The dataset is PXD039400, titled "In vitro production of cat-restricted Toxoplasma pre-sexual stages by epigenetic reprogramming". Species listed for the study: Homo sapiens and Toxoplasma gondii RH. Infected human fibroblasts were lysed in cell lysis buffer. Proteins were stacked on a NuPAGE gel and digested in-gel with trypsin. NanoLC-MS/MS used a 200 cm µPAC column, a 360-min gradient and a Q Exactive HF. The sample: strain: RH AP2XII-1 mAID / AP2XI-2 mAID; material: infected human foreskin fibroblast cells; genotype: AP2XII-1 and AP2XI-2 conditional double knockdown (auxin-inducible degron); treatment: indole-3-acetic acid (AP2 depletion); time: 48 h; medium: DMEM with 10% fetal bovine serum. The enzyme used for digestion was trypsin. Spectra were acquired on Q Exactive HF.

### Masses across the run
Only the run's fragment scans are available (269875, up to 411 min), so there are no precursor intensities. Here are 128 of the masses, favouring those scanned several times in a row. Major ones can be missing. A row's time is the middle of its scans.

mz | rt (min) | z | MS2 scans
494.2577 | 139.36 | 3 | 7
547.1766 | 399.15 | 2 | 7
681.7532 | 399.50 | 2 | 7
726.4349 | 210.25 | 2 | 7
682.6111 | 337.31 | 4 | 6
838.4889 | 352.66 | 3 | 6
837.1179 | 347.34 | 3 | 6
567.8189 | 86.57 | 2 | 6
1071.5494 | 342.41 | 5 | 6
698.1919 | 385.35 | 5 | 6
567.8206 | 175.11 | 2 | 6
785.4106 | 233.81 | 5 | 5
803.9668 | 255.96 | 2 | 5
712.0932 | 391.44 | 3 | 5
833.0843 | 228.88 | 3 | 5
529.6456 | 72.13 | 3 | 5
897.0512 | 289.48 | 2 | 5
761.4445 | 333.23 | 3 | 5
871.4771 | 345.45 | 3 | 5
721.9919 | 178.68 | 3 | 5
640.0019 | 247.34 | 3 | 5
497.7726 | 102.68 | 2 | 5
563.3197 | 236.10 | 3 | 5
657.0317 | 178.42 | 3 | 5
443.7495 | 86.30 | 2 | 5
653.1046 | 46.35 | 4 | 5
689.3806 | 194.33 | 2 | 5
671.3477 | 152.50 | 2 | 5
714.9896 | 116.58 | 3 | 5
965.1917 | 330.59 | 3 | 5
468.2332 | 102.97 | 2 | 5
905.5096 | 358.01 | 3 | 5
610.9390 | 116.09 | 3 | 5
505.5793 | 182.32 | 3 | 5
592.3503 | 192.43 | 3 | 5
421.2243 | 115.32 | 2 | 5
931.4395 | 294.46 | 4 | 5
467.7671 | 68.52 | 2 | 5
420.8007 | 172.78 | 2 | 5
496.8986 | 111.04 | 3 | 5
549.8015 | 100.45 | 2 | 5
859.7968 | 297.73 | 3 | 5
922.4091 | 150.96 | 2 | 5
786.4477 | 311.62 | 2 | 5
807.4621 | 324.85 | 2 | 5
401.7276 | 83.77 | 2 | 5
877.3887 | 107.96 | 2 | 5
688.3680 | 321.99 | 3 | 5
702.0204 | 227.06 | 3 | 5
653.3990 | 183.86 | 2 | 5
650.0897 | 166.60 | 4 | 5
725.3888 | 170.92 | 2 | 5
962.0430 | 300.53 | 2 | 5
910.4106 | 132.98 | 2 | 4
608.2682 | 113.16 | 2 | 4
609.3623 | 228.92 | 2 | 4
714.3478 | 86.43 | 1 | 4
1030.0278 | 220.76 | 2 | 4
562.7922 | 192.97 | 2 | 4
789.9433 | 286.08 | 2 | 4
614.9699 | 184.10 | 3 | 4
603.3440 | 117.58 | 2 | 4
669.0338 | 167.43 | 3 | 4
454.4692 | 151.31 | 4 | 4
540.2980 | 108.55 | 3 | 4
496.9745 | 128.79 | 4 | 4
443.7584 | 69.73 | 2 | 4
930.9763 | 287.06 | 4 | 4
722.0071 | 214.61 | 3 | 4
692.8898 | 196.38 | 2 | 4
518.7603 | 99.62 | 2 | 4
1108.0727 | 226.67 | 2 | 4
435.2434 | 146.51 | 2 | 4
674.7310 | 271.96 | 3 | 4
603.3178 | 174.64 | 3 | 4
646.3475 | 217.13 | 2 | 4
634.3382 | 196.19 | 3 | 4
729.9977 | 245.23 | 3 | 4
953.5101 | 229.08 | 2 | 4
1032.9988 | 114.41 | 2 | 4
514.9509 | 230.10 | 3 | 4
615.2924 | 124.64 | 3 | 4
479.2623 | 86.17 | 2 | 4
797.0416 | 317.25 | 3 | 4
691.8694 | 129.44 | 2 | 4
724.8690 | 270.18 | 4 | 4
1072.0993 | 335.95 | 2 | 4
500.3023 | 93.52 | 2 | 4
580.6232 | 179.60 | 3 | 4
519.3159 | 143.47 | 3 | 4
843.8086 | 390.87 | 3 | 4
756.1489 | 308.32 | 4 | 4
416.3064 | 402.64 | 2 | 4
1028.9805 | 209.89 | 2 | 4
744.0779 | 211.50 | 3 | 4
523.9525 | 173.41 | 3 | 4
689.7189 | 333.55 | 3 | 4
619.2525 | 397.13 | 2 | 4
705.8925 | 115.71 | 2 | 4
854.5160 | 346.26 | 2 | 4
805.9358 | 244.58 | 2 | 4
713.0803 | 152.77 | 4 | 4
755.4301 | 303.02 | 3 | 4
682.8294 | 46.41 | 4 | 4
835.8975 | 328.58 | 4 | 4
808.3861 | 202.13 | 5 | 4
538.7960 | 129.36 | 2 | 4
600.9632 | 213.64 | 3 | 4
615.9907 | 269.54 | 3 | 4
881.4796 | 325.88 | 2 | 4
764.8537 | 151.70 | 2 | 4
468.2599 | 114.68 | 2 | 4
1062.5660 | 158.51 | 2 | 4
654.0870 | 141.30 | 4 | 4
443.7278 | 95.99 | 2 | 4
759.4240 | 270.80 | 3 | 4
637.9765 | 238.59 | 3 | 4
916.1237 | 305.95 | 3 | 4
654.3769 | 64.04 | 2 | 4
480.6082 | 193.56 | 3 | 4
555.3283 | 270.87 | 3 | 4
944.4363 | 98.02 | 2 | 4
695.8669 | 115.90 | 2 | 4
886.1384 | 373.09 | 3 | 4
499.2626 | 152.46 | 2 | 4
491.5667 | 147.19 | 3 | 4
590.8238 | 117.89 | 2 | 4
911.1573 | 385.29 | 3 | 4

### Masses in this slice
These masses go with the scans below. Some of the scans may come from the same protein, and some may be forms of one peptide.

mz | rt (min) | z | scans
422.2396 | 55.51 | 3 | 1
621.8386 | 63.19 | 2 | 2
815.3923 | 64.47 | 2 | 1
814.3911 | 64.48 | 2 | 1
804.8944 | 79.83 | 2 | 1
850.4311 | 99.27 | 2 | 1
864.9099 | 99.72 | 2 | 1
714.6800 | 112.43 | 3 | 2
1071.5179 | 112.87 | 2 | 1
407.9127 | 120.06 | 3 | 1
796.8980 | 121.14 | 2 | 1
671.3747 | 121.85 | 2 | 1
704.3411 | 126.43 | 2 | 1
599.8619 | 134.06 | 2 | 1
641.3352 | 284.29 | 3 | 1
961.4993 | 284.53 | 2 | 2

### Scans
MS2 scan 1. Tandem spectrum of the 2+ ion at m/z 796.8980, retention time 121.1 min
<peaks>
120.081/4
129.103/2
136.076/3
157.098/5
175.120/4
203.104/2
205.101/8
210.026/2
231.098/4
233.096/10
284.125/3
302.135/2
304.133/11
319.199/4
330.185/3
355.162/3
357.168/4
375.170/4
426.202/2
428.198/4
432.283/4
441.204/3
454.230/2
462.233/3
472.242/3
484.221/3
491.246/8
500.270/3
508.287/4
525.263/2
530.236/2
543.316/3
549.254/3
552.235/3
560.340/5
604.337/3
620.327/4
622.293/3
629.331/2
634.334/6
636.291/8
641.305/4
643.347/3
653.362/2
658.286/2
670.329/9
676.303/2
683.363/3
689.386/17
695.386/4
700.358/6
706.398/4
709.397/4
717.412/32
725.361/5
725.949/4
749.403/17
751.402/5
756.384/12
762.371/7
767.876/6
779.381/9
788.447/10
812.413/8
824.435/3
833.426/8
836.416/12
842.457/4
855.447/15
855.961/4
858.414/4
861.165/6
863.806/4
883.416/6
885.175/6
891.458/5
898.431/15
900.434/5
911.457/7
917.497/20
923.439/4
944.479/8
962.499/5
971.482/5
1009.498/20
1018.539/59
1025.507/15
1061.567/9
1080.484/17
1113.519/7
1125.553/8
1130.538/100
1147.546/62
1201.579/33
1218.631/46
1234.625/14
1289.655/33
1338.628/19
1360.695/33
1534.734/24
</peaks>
Peptide call: TMAAAETEVEQLATK 0.99
Explained peaks:
mz,ion
129.103,y1-H2O
203.104,int(ET-CO)
205.101,a2
231.098,int(ET)
233.096,b2
284.125,int(AET-H2O)
302.135,int(AET)
304.133,b3
319.199,y3
375.170,b4
428.198,b5-H2O
432.283,y4
543.316,y5-NH3
560.340,y5
658.286,b7-H2O
676.303,b7
689.386,y6
788.447,y7
917.497,y8
1018.539,y9
1201.579,y11-NH3
1218.631,y11
1289.655,y12
1360.695,y13

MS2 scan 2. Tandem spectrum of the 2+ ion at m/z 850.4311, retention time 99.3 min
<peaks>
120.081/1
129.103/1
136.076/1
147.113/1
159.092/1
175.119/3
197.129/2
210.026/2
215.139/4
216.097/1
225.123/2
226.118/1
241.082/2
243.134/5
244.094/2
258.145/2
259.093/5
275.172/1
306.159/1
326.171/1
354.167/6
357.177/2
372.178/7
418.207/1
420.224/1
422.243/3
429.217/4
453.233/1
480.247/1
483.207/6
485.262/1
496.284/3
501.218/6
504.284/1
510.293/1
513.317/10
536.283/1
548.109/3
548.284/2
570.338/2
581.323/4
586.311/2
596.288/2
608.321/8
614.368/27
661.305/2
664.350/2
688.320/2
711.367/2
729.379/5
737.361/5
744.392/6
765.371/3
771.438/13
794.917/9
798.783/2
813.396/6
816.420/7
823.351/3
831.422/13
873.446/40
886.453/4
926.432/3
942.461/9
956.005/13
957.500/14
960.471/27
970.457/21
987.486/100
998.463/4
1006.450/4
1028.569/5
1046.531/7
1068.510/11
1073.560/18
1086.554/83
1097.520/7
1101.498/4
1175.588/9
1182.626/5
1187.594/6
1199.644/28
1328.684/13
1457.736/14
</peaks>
Peptide call: ELEELVNGSDTPQIR 0.99
Explained peaks:
mz,ion
175.119,y1
215.139,a2
225.123,b2-H2O
226.118,int(PQ)
241.082,int(EE-H2O)
243.134,b2
259.093,int(EE)
354.167,b3-H2O
372.178,b3
483.207,b4-H2O
485.262,int(LEEL)
496.284,y4-NH3
501.218,b4
513.317,y4
596.288,b5-H2O
614.368,y5
729.379,y6
816.420,y7
873.446,y8
970.457,y9-NH3
987.486,y9
1086.554,y10
1182.626,y11-NH3
1199.644,y11
1328.684,y12
1457.736,y13

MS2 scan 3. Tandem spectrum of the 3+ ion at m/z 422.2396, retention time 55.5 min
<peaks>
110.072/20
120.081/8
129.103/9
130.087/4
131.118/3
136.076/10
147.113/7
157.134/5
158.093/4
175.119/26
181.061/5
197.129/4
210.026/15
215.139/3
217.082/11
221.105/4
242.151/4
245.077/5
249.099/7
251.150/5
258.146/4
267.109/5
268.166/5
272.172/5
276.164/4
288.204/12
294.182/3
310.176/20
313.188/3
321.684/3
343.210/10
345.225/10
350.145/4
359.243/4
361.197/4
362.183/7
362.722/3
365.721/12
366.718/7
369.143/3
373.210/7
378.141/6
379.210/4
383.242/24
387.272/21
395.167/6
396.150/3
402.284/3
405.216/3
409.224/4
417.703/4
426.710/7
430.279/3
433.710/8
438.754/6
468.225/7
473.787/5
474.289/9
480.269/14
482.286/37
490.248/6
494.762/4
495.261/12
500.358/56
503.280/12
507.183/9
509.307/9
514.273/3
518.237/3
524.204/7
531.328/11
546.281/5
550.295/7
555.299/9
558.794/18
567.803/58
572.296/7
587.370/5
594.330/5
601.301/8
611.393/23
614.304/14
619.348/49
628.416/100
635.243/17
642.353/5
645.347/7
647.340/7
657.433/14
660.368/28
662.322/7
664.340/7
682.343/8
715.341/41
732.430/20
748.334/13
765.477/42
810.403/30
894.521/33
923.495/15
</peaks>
Peptide call: LQEEHQLVLR 0.99
Explained peaks:
mz,ion
110.072,H immonium
158.093,y1-NH3
175.119,y1
242.151,b2
288.204,y2
378.141,int(EEH-H2O)
379.210,int(HQL)
383.242,y6++
387.272,y3
395.167,int(EHQ)
396.150,int(EEH)
438.754,y7-H2O++
500.358,y4
503.280,y8-H2O++
567.803,y9-NH3++
611.393,y5-NH3
628.416,y5
748.334,b6-NH3
765.477,y6
894.521,y7

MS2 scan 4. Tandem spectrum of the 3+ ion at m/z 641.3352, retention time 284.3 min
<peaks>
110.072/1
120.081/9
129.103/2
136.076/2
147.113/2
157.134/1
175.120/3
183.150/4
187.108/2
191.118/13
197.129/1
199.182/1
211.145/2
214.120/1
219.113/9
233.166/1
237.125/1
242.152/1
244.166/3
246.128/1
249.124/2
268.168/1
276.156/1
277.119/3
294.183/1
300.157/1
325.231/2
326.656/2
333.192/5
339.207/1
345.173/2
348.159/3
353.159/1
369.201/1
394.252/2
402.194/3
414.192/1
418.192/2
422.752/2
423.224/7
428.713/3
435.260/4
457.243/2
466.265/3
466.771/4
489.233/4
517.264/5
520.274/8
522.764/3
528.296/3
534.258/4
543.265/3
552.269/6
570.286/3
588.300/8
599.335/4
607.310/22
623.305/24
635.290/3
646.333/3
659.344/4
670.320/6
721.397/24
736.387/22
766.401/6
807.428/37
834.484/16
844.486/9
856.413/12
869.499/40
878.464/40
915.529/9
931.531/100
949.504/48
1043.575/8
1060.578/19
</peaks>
Peptide call: VSSATAAAQSVAAALAEFEK 0.99
Explained peaks:
mz,ion
120.081,F immonium
129.103,y1-H2O
147.113,y1
187.108,b2
214.120,int(AAA)
242.152,int(VAA)
276.156,y2
345.173,b4
348.159,int(AEF)
423.224,y3
517.264,b6
534.258,y4-H2O
552.269,y4
570.286,b7-H2O
588.300,b7
623.305,y5
659.344,b8
736.387,y6
807.428,y7
856.413,b10-H2O
878.464,y8
949.504,y9

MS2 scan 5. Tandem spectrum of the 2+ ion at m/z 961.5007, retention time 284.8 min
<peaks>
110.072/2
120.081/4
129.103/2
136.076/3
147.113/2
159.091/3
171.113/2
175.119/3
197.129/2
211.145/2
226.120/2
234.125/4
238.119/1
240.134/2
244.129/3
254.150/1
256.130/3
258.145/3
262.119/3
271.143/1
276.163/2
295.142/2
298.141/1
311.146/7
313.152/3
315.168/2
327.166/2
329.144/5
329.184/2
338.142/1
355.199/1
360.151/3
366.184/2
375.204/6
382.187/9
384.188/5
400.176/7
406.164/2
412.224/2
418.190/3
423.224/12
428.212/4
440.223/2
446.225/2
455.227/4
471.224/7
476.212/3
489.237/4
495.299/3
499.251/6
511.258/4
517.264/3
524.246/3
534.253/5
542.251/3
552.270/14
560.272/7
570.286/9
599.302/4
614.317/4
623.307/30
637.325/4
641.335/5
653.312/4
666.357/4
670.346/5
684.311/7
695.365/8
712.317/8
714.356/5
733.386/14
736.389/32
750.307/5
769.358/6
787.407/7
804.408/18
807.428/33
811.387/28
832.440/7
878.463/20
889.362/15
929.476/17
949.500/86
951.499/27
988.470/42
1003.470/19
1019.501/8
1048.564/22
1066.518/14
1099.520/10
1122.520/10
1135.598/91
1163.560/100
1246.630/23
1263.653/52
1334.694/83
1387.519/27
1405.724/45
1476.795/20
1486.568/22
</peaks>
Same neutral mass as scan 4, at another charge. Shared peaks include that scan's y1, y3, y4, y5, y6, y7, y8 and y9.
Peptide call: VSSATAAAQSVAAALAEFEK 0.99
Explained peaks:
mz,ion
120.081,F immonium
129.103,y1-H2O
147.113,y1
171.113,int(VA)
226.120,int(ATA-H2O)
244.129,int(ATA)
256.130,b3-H2O
258.145,y2-H2O
271.143,int(AAQ)
315.168,int(QSV)
327.166,b4-H2O
329.184,int(SVAA)
406.164,int(EFE)
423.224,y3
428.212,b5-H2O
446.225,b5
499.251,b6-H2O
517.264,b6
534.253,y4-H2O
552.270,y4
570.286,b7-H2O
623.307,y5
641.335,b8-H2O
736.389,y6
787.407,b9
807.428,y7
878.463,y8
949.500,y9
1048.564,y10
1135.598,y11
1246.630,y12-NH3
1263.653,y12
1334.694,y13
1405.724,y14
1476.795,y15

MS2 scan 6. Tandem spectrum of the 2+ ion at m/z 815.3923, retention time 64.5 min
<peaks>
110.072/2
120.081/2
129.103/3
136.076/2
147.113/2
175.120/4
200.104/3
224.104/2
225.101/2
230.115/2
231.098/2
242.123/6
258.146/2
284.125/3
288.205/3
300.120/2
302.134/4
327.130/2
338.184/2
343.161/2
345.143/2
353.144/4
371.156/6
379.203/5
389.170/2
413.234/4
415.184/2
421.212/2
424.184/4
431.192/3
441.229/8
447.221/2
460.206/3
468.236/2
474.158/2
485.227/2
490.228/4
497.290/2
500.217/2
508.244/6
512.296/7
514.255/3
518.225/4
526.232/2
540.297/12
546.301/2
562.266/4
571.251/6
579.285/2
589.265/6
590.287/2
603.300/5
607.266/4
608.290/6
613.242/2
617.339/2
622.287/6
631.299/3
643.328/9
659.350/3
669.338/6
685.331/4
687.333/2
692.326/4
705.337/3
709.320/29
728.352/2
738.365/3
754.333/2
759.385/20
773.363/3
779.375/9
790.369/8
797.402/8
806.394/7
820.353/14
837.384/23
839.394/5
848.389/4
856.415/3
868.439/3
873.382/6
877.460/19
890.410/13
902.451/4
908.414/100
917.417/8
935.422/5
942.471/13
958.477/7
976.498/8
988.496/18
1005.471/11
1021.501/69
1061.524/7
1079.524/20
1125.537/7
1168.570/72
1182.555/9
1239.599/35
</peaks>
Peptide call: ASTEAFIAQSNETMK selected as M+2 0.99
Explained peaks:
mz,ion
120.081,F immonium
129.103,y1-H2O
147.113,y1
200.104,int(AQ)
231.098,int(TE)
284.125,int(TEA-H2O)
302.134,int(TEA)
327.130,int(NET-H2O)
345.143,int(NET)
371.156,b4-H2O
379.203,y3
389.170,b4
460.206,b5
490.228,y4-H2O
508.244,y4
589.265,b6-H2O
607.266,b6
622.287,y5
709.320,y6
820.353,y7-NH3
837.384,y7
890.410,y8-H2O
908.414,y8
1021.501,y9
1168.570,y10
1239.599,y11

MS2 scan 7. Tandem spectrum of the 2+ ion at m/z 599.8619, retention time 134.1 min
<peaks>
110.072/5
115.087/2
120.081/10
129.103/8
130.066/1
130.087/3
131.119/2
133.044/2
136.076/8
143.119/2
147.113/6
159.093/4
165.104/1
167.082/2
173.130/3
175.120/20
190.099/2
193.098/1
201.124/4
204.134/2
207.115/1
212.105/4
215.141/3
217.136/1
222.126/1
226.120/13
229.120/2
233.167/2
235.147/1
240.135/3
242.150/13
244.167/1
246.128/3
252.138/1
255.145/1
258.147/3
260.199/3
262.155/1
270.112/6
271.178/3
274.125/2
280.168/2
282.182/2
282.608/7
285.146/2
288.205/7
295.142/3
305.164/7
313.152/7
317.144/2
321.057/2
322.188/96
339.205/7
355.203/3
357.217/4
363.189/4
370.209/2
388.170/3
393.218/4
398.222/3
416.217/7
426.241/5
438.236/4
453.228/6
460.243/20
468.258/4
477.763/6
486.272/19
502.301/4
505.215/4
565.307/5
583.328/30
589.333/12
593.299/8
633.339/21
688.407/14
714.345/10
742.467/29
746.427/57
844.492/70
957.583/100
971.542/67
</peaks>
Peptide call: LQIGVVATELR 0.95
Explained peaks:
mz,ion
175.120,y1
242.150,b2
271.178,y2-NH3
288.205,y2
589.333,y5
688.407,y6
844.492,y8
957.583,y9

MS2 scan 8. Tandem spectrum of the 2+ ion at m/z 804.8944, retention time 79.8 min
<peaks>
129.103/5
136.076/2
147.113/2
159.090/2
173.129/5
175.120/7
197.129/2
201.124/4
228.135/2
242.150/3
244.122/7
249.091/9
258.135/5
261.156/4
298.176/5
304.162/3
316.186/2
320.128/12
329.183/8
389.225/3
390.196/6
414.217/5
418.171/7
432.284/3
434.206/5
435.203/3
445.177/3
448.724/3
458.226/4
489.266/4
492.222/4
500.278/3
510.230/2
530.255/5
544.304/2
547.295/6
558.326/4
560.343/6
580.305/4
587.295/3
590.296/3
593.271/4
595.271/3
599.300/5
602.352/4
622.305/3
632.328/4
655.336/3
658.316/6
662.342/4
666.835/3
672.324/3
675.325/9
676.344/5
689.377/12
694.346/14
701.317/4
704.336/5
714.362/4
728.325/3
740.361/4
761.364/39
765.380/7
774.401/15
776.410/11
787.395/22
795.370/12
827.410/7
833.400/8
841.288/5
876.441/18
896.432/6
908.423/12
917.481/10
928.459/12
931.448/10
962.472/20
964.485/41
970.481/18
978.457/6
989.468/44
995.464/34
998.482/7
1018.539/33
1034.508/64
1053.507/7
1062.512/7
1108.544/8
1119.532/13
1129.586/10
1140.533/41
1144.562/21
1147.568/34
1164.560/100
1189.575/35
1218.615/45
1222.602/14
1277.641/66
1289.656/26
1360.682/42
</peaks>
Against scan 1, the neutral mass is about 15.99 Da heavier. The peaks in common include that scan's y4, y5, y6, y8, y9, y11, y12 and y13. Moved by the same mass: that scan's b2 to 249.091, b3 to 320.128.
Peptide call: TM(ox)AAAETEVEQLATK 0.99
Explained peaks:
mz,ion
129.103,y1-H2O
147.113,y1
249.091,b2
320.128,b3
432.284,y4
560.343,y5
689.377,y6
917.481,y8
1018.539,y9
1129.586,y10-H2O
1147.568,y10
1218.615,y11
1289.656,y12
1360.682,y13

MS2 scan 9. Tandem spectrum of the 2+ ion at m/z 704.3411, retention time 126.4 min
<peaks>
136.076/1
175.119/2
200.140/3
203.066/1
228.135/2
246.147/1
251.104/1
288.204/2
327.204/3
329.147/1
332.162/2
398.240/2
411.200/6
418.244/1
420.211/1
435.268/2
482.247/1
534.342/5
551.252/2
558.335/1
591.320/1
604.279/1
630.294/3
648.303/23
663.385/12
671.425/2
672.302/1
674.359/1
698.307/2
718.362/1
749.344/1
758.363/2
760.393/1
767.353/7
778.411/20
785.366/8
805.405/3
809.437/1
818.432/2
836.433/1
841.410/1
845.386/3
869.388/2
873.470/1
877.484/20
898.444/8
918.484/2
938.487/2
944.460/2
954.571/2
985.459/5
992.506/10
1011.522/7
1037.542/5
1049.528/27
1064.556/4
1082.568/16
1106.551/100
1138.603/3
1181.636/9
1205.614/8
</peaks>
Peptide call: SDVGGDVDEFVLR 0.98
Explained peaks:
mz,ion
175.119,y1
203.066,b2
288.204,y2
329.147,int(DVGG)
534.342,y4
663.385,y5
760.393,y6-H2O
778.411,y6
877.484,y7
992.506,y8
1049.528,y9
1106.551,y10
1205.614,y11
Another precursor seems to contribute: NLVALIHPMDGTK [z=2] - b2 228.135, b3 327.204, b4 398.240, y4 420.211, y5 551.252, y6 648.303, y7 785.366, y8 898.444, y10 1082.568, y11 1181.636

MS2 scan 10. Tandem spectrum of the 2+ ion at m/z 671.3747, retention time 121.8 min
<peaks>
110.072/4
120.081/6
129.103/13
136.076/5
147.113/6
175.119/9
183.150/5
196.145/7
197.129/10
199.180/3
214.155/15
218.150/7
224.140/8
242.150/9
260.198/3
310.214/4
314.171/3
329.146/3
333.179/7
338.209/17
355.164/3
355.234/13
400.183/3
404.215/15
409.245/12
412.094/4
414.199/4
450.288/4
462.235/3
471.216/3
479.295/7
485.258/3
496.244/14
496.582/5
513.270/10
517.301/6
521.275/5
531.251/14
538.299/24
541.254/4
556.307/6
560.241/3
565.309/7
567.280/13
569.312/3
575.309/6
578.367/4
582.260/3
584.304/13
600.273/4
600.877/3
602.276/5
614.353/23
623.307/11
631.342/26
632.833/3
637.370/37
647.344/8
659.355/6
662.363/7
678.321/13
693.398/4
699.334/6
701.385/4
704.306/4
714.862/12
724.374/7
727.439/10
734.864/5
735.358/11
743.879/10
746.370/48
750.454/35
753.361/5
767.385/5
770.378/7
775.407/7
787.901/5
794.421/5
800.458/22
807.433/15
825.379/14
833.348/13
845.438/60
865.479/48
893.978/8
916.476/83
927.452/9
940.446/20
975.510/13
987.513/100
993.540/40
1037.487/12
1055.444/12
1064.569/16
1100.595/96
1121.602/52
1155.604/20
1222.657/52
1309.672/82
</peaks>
Peptide call: QLLAAVDNIADAK 0.99
Explained peaks:
mz,ion
129.103,y1-H2O
147.113,y1
214.155,a2
218.150,y2
224.140,b2-H2O
242.150,b2
329.146,int(VDN)
333.179,y3
338.209,b3-NH3
355.234,b3
400.183,int(AVDN)
404.215,y4
409.245,b4-NH3
414.199,int(DNIA)
479.295,b5-H2O
485.258,y10-H2O++
517.301,y5
578.367,b6-H2O
631.342,y6
662.363,p-H2O++
693.398,b7-H2O
746.370,y7
807.433,b8-H2O
845.438,y8
916.476,y9
987.513,y10
1100.595,y11
Another precursor seems to contribute: KVVLAGHSTGAQDIVSYLR [z=3] - y1 175.119, y4 538.299, y5 637.370, y6 750.454, y7 865.479, y8 993.540, y9 1064.569, y10 1121.602, y12 1309.672

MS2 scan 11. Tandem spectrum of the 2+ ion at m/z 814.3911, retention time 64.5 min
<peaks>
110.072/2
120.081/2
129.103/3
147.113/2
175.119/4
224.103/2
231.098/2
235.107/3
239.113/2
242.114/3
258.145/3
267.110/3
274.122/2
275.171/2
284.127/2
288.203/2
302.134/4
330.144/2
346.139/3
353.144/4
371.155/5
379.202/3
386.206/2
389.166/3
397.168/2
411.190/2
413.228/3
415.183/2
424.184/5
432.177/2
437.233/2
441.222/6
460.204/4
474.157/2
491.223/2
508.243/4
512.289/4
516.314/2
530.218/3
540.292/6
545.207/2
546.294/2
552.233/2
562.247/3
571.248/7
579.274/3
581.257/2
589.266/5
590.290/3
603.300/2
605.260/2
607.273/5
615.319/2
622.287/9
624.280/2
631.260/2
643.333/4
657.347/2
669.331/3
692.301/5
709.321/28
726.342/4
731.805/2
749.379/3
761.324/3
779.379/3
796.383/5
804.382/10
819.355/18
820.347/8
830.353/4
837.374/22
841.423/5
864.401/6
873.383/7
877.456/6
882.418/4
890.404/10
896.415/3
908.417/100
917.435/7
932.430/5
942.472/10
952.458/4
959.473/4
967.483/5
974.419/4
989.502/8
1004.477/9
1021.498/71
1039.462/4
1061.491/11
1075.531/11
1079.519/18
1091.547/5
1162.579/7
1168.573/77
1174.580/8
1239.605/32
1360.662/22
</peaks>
Peptide call: ASTEAFIAQSNETMK 0.99
Explained peaks:
mz,ion
120.081,F immonium
129.103,y1-H2O
147.113,y1
231.098,int(TE)
242.114,b3-H2O
284.127,int(TEA-H2O)
302.134,int(TEA)
330.144,int(QSN)
371.155,b4-H2O
379.202,y3
389.166,b4
460.204,b5
491.223,y4-NH3
508.243,y4
579.274,a6
589.266,b6-H2O
605.260,y5-NH3
607.273,b6
622.287,y5
692.301,y6-NH3
709.321,y6
726.342,y13-H2O++
820.347,y7-NH3
837.374,y7
890.404,y8-H2O
908.417,y8
1004.477,y9-NH3
1021.498,y9
1168.573,y10
1239.605,y11

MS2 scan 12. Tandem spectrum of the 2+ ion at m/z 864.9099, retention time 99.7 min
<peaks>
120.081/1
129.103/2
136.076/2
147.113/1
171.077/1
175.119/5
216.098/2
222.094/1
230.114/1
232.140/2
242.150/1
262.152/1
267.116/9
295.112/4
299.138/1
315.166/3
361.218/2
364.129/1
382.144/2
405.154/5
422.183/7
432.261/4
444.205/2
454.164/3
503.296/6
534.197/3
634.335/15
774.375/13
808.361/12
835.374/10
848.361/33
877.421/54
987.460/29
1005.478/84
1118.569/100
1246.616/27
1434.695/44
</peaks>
Peptide call: MYSTQLQNEMAASVR 0.99
Explained peaks:
mz,ion
136.076,Y immonium
175.119,y1
230.114,int(TQ)
242.150,int(QL)
267.116,a2
295.112,b2
361.218,y3
364.129,b3-H2O
382.144,b3
432.261,y4
503.296,y5
634.335,y6
835.374,b7-NH3
877.421,y8
987.460,y9-H2O
1005.478,y9
1118.569,y10
1246.616,y11
1434.695,y13

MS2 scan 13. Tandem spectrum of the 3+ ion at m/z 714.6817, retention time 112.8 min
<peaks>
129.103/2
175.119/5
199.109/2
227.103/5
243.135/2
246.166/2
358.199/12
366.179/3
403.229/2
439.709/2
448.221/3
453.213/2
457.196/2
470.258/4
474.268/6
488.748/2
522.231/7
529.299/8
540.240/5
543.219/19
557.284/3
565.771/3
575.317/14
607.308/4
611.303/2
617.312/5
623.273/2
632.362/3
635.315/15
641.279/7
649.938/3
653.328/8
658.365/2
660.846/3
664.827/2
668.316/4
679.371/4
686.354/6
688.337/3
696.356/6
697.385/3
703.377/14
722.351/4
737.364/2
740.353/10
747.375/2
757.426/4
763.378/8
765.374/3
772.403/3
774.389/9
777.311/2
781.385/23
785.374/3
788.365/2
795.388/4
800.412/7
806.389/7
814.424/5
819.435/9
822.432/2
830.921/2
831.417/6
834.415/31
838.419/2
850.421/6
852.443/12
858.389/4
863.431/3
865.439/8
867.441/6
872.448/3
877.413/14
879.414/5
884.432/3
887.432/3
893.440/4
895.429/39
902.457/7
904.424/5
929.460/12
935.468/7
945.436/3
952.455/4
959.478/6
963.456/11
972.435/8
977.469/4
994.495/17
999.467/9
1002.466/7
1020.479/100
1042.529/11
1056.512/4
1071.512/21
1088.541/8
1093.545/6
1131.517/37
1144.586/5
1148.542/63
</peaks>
Peptide call: EVHSSIQNVQGEMQTALDR 0.99
Explained peaks:
mz,ion
175.119,y1
366.179,b3
403.229,y3
439.709,b8-NH3++
448.221,b8++
453.213,b4
474.268,y4
488.748,b9-H2O++
522.231,b5-H2O
540.240,b5
565.771,y10-H2O++
575.317,y5
635.315,b6-H2O
653.328,b6
686.354,y6-NH3
703.377,y6
763.378,b7-H2O
781.385,b7
834.415,y7
877.413,b8-H2O
895.429,b8
945.436,y8-H2O
963.456,y8
977.469,b9-NH3
994.495,b9
1002.466,y9-H2O
1020.479,y9
1071.512,p++
1131.517,y10-NH3
1148.542,y10

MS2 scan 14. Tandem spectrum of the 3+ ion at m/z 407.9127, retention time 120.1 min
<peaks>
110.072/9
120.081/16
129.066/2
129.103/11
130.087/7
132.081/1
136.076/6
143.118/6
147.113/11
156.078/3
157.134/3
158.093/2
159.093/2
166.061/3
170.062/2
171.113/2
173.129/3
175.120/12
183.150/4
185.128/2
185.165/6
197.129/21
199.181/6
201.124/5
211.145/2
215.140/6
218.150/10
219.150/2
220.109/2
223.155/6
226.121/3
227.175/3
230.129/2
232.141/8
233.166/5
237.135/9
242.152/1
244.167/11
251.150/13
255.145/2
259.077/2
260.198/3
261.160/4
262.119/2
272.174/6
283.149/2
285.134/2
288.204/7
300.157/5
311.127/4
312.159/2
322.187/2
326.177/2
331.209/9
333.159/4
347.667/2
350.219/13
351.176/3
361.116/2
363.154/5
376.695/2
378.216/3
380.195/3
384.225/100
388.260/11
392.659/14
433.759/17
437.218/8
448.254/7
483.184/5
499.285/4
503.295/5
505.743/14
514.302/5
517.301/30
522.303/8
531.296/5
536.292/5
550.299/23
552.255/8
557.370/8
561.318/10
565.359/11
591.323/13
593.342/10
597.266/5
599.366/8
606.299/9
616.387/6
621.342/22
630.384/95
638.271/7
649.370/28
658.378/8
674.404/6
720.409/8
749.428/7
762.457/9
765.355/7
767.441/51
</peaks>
Peptide call: ELLVHLEGIAK 0.99
Explained peaks:
mz,ion
110.072,H immonium
129.103,y1-H2O
130.087,y1-NH3
147.113,y1
201.124,y2-NH3
215.140,a2
218.150,y2
242.152,int(GIA)
300.157,int(LEG)
350.219,int(LVH)
380.195,int(HLE)
384.225,y7++
388.260,y4
433.759,y8++
437.218,int(HLEG)
499.285,y5-H2O
517.301,y5
630.384,y6
749.428,y7-H2O
767.441,y7

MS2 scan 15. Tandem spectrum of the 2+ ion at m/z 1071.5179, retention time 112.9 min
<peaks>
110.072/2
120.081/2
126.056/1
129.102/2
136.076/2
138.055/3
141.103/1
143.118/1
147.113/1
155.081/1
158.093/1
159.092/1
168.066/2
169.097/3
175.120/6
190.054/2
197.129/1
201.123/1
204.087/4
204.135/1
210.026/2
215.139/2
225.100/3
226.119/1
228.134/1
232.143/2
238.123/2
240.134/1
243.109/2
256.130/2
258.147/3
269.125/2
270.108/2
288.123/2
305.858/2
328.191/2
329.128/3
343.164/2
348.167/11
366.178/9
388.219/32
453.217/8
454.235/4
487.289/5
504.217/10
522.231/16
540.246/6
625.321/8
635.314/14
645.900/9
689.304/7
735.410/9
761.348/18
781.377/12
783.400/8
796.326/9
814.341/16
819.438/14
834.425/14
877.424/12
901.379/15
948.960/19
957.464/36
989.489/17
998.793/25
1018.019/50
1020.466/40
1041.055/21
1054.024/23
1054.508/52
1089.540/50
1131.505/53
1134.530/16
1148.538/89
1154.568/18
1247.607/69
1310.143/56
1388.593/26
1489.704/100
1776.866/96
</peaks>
The same neutral mass as scan 13, in a different charge state and at about the same time. Shared peaks include that scan's b3, b4, b5, b7, y1, y7, y9 and y10.
Peptide call: EVHSSIQNVQGEMQTALDR 0.99
Explained peaks:
mz,ion
110.072,H immonium
158.093,y1-NH3
175.120,y1
201.123,a2
225.100,int(HS)
228.134,int(VQ)
243.109,int(QN)
348.167,b3-H2O
366.178,b3
453.217,b4
522.231,b5-H2O
540.246,b5
635.314,b6-H2O
781.377,b7
834.425,y7
877.424,b8-H2O
948.960,y17-NH3++
957.464,y17++
1020.466,y9
1131.505,y10-NH3
1148.538,y10
1247.607,y11
1489.704,y13
1776.866,y16

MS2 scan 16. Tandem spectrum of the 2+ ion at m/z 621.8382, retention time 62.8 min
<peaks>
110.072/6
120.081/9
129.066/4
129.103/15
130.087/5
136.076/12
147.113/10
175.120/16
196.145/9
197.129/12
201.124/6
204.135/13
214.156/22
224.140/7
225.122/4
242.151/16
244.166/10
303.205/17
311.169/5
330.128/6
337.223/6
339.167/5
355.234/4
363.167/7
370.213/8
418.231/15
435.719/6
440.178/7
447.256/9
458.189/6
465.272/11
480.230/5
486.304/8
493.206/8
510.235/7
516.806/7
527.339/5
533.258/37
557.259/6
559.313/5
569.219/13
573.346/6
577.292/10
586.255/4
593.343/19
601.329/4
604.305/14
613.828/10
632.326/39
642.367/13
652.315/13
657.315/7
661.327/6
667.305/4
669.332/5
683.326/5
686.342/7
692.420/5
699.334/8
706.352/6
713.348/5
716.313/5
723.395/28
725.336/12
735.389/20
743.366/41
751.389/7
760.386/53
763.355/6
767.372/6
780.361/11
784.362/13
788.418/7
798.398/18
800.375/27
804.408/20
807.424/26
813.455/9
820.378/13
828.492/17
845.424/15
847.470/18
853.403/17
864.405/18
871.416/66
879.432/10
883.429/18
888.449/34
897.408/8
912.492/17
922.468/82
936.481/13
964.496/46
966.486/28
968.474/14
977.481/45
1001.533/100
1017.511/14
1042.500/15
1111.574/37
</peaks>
Peptide call: QILQQVDDVGK 0.99
Explained peaks:
mz,ion
129.103,y1-H2O
130.087,y1-NH3
147.113,y1
204.135,y2
214.156,a2
224.140,b2-H2O
225.122,b2-NH3
242.151,b2
303.205,y3
330.128,int(VDD)
337.223,b3-H2O
355.234,b3
370.213,int(LQQ)
418.231,y4
435.719,y8-H2O++
458.189,int(QVDD)
533.258,y5
593.343,b5-H2O
632.326,y6
743.366,y7-NH3
760.386,y7
871.416,y8-NH3
888.449,y8
922.468,b8-H2O
1001.533,y9

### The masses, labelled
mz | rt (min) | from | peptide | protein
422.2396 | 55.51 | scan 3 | LQEEHQLVLR | Putative myosin heavy chain (A0A7J6KEV8)
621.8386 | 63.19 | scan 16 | QILQQVDDVGK | Putative myosin heavy chain (A0A7J6KEV8)
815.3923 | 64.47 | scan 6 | ASTEAFIAQSNETMK selected as M+2 | Putative myosin heavy chain (A0A7J6KEV8)
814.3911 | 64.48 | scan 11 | ASTEAFIAQSNETMK | Putative myosin heavy chain (A0A7J6KEV8)
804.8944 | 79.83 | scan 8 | TM(ox)AAAETEVEQLATK | Putative myosin heavy chain (A0A7J6KEV8)
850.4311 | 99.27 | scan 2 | ELEELVNGSDTPQIR | Putative myosin heavy chain (A0A7J6KEV8)
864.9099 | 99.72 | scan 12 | MYSTQLQNEMAASVR | Putative myosin heavy chain (A0A7J6KEV8)
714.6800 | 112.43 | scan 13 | EVHSSIQNVQGEMQTALDR | Putative myosin heavy chain (A0A7J6KEV8)
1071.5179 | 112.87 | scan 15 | EVHSSIQNVQGEMQTALDR | Putative myosin heavy chain (A0A7J6KEV8)
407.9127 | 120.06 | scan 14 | ELLVHLEGIAK | Putative myosin heavy chain (A0A7J6KEV8)
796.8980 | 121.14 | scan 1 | TMAAAETEVEQLATK | Putative myosin heavy chain (A0A7J6KEV8)
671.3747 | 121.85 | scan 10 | QLLAAVDNIADAK | Putative myosin heavy chain (A0A7J6KEV8)
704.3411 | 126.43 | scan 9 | SDVGGDVDEFVLR | Putative myosin heavy chain (A0A7J6KEV8)
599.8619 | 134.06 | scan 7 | LQIGVVATELR | Putative myosin heavy chain (A0A7J6KEV8)
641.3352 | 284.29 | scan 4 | VSSATAAAQSVAAALAEFEK | Putative myosin heavy chain (A0A7J6KEV8)
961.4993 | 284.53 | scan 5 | VSSATAAAQSVAAALAEFEK | Putative myosin heavy chain (A0A7J6KEV8)

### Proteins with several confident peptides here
- Scans 1, 2, 3, 4, 5, 6, 7, 8, 9, 10, 11, 12, 13, 14, 15 and 16: 12 peptides of Putative myosin heavy chain (TGRH88_022490, A0A7J6KEV8, Toxoplasma gondii). These scans cover residues 134-146, 182-200, 203-213, 227-241, 244-258, 276-286, 481-500, 509-544, 577-589 and 612-626 of its 1124 residues.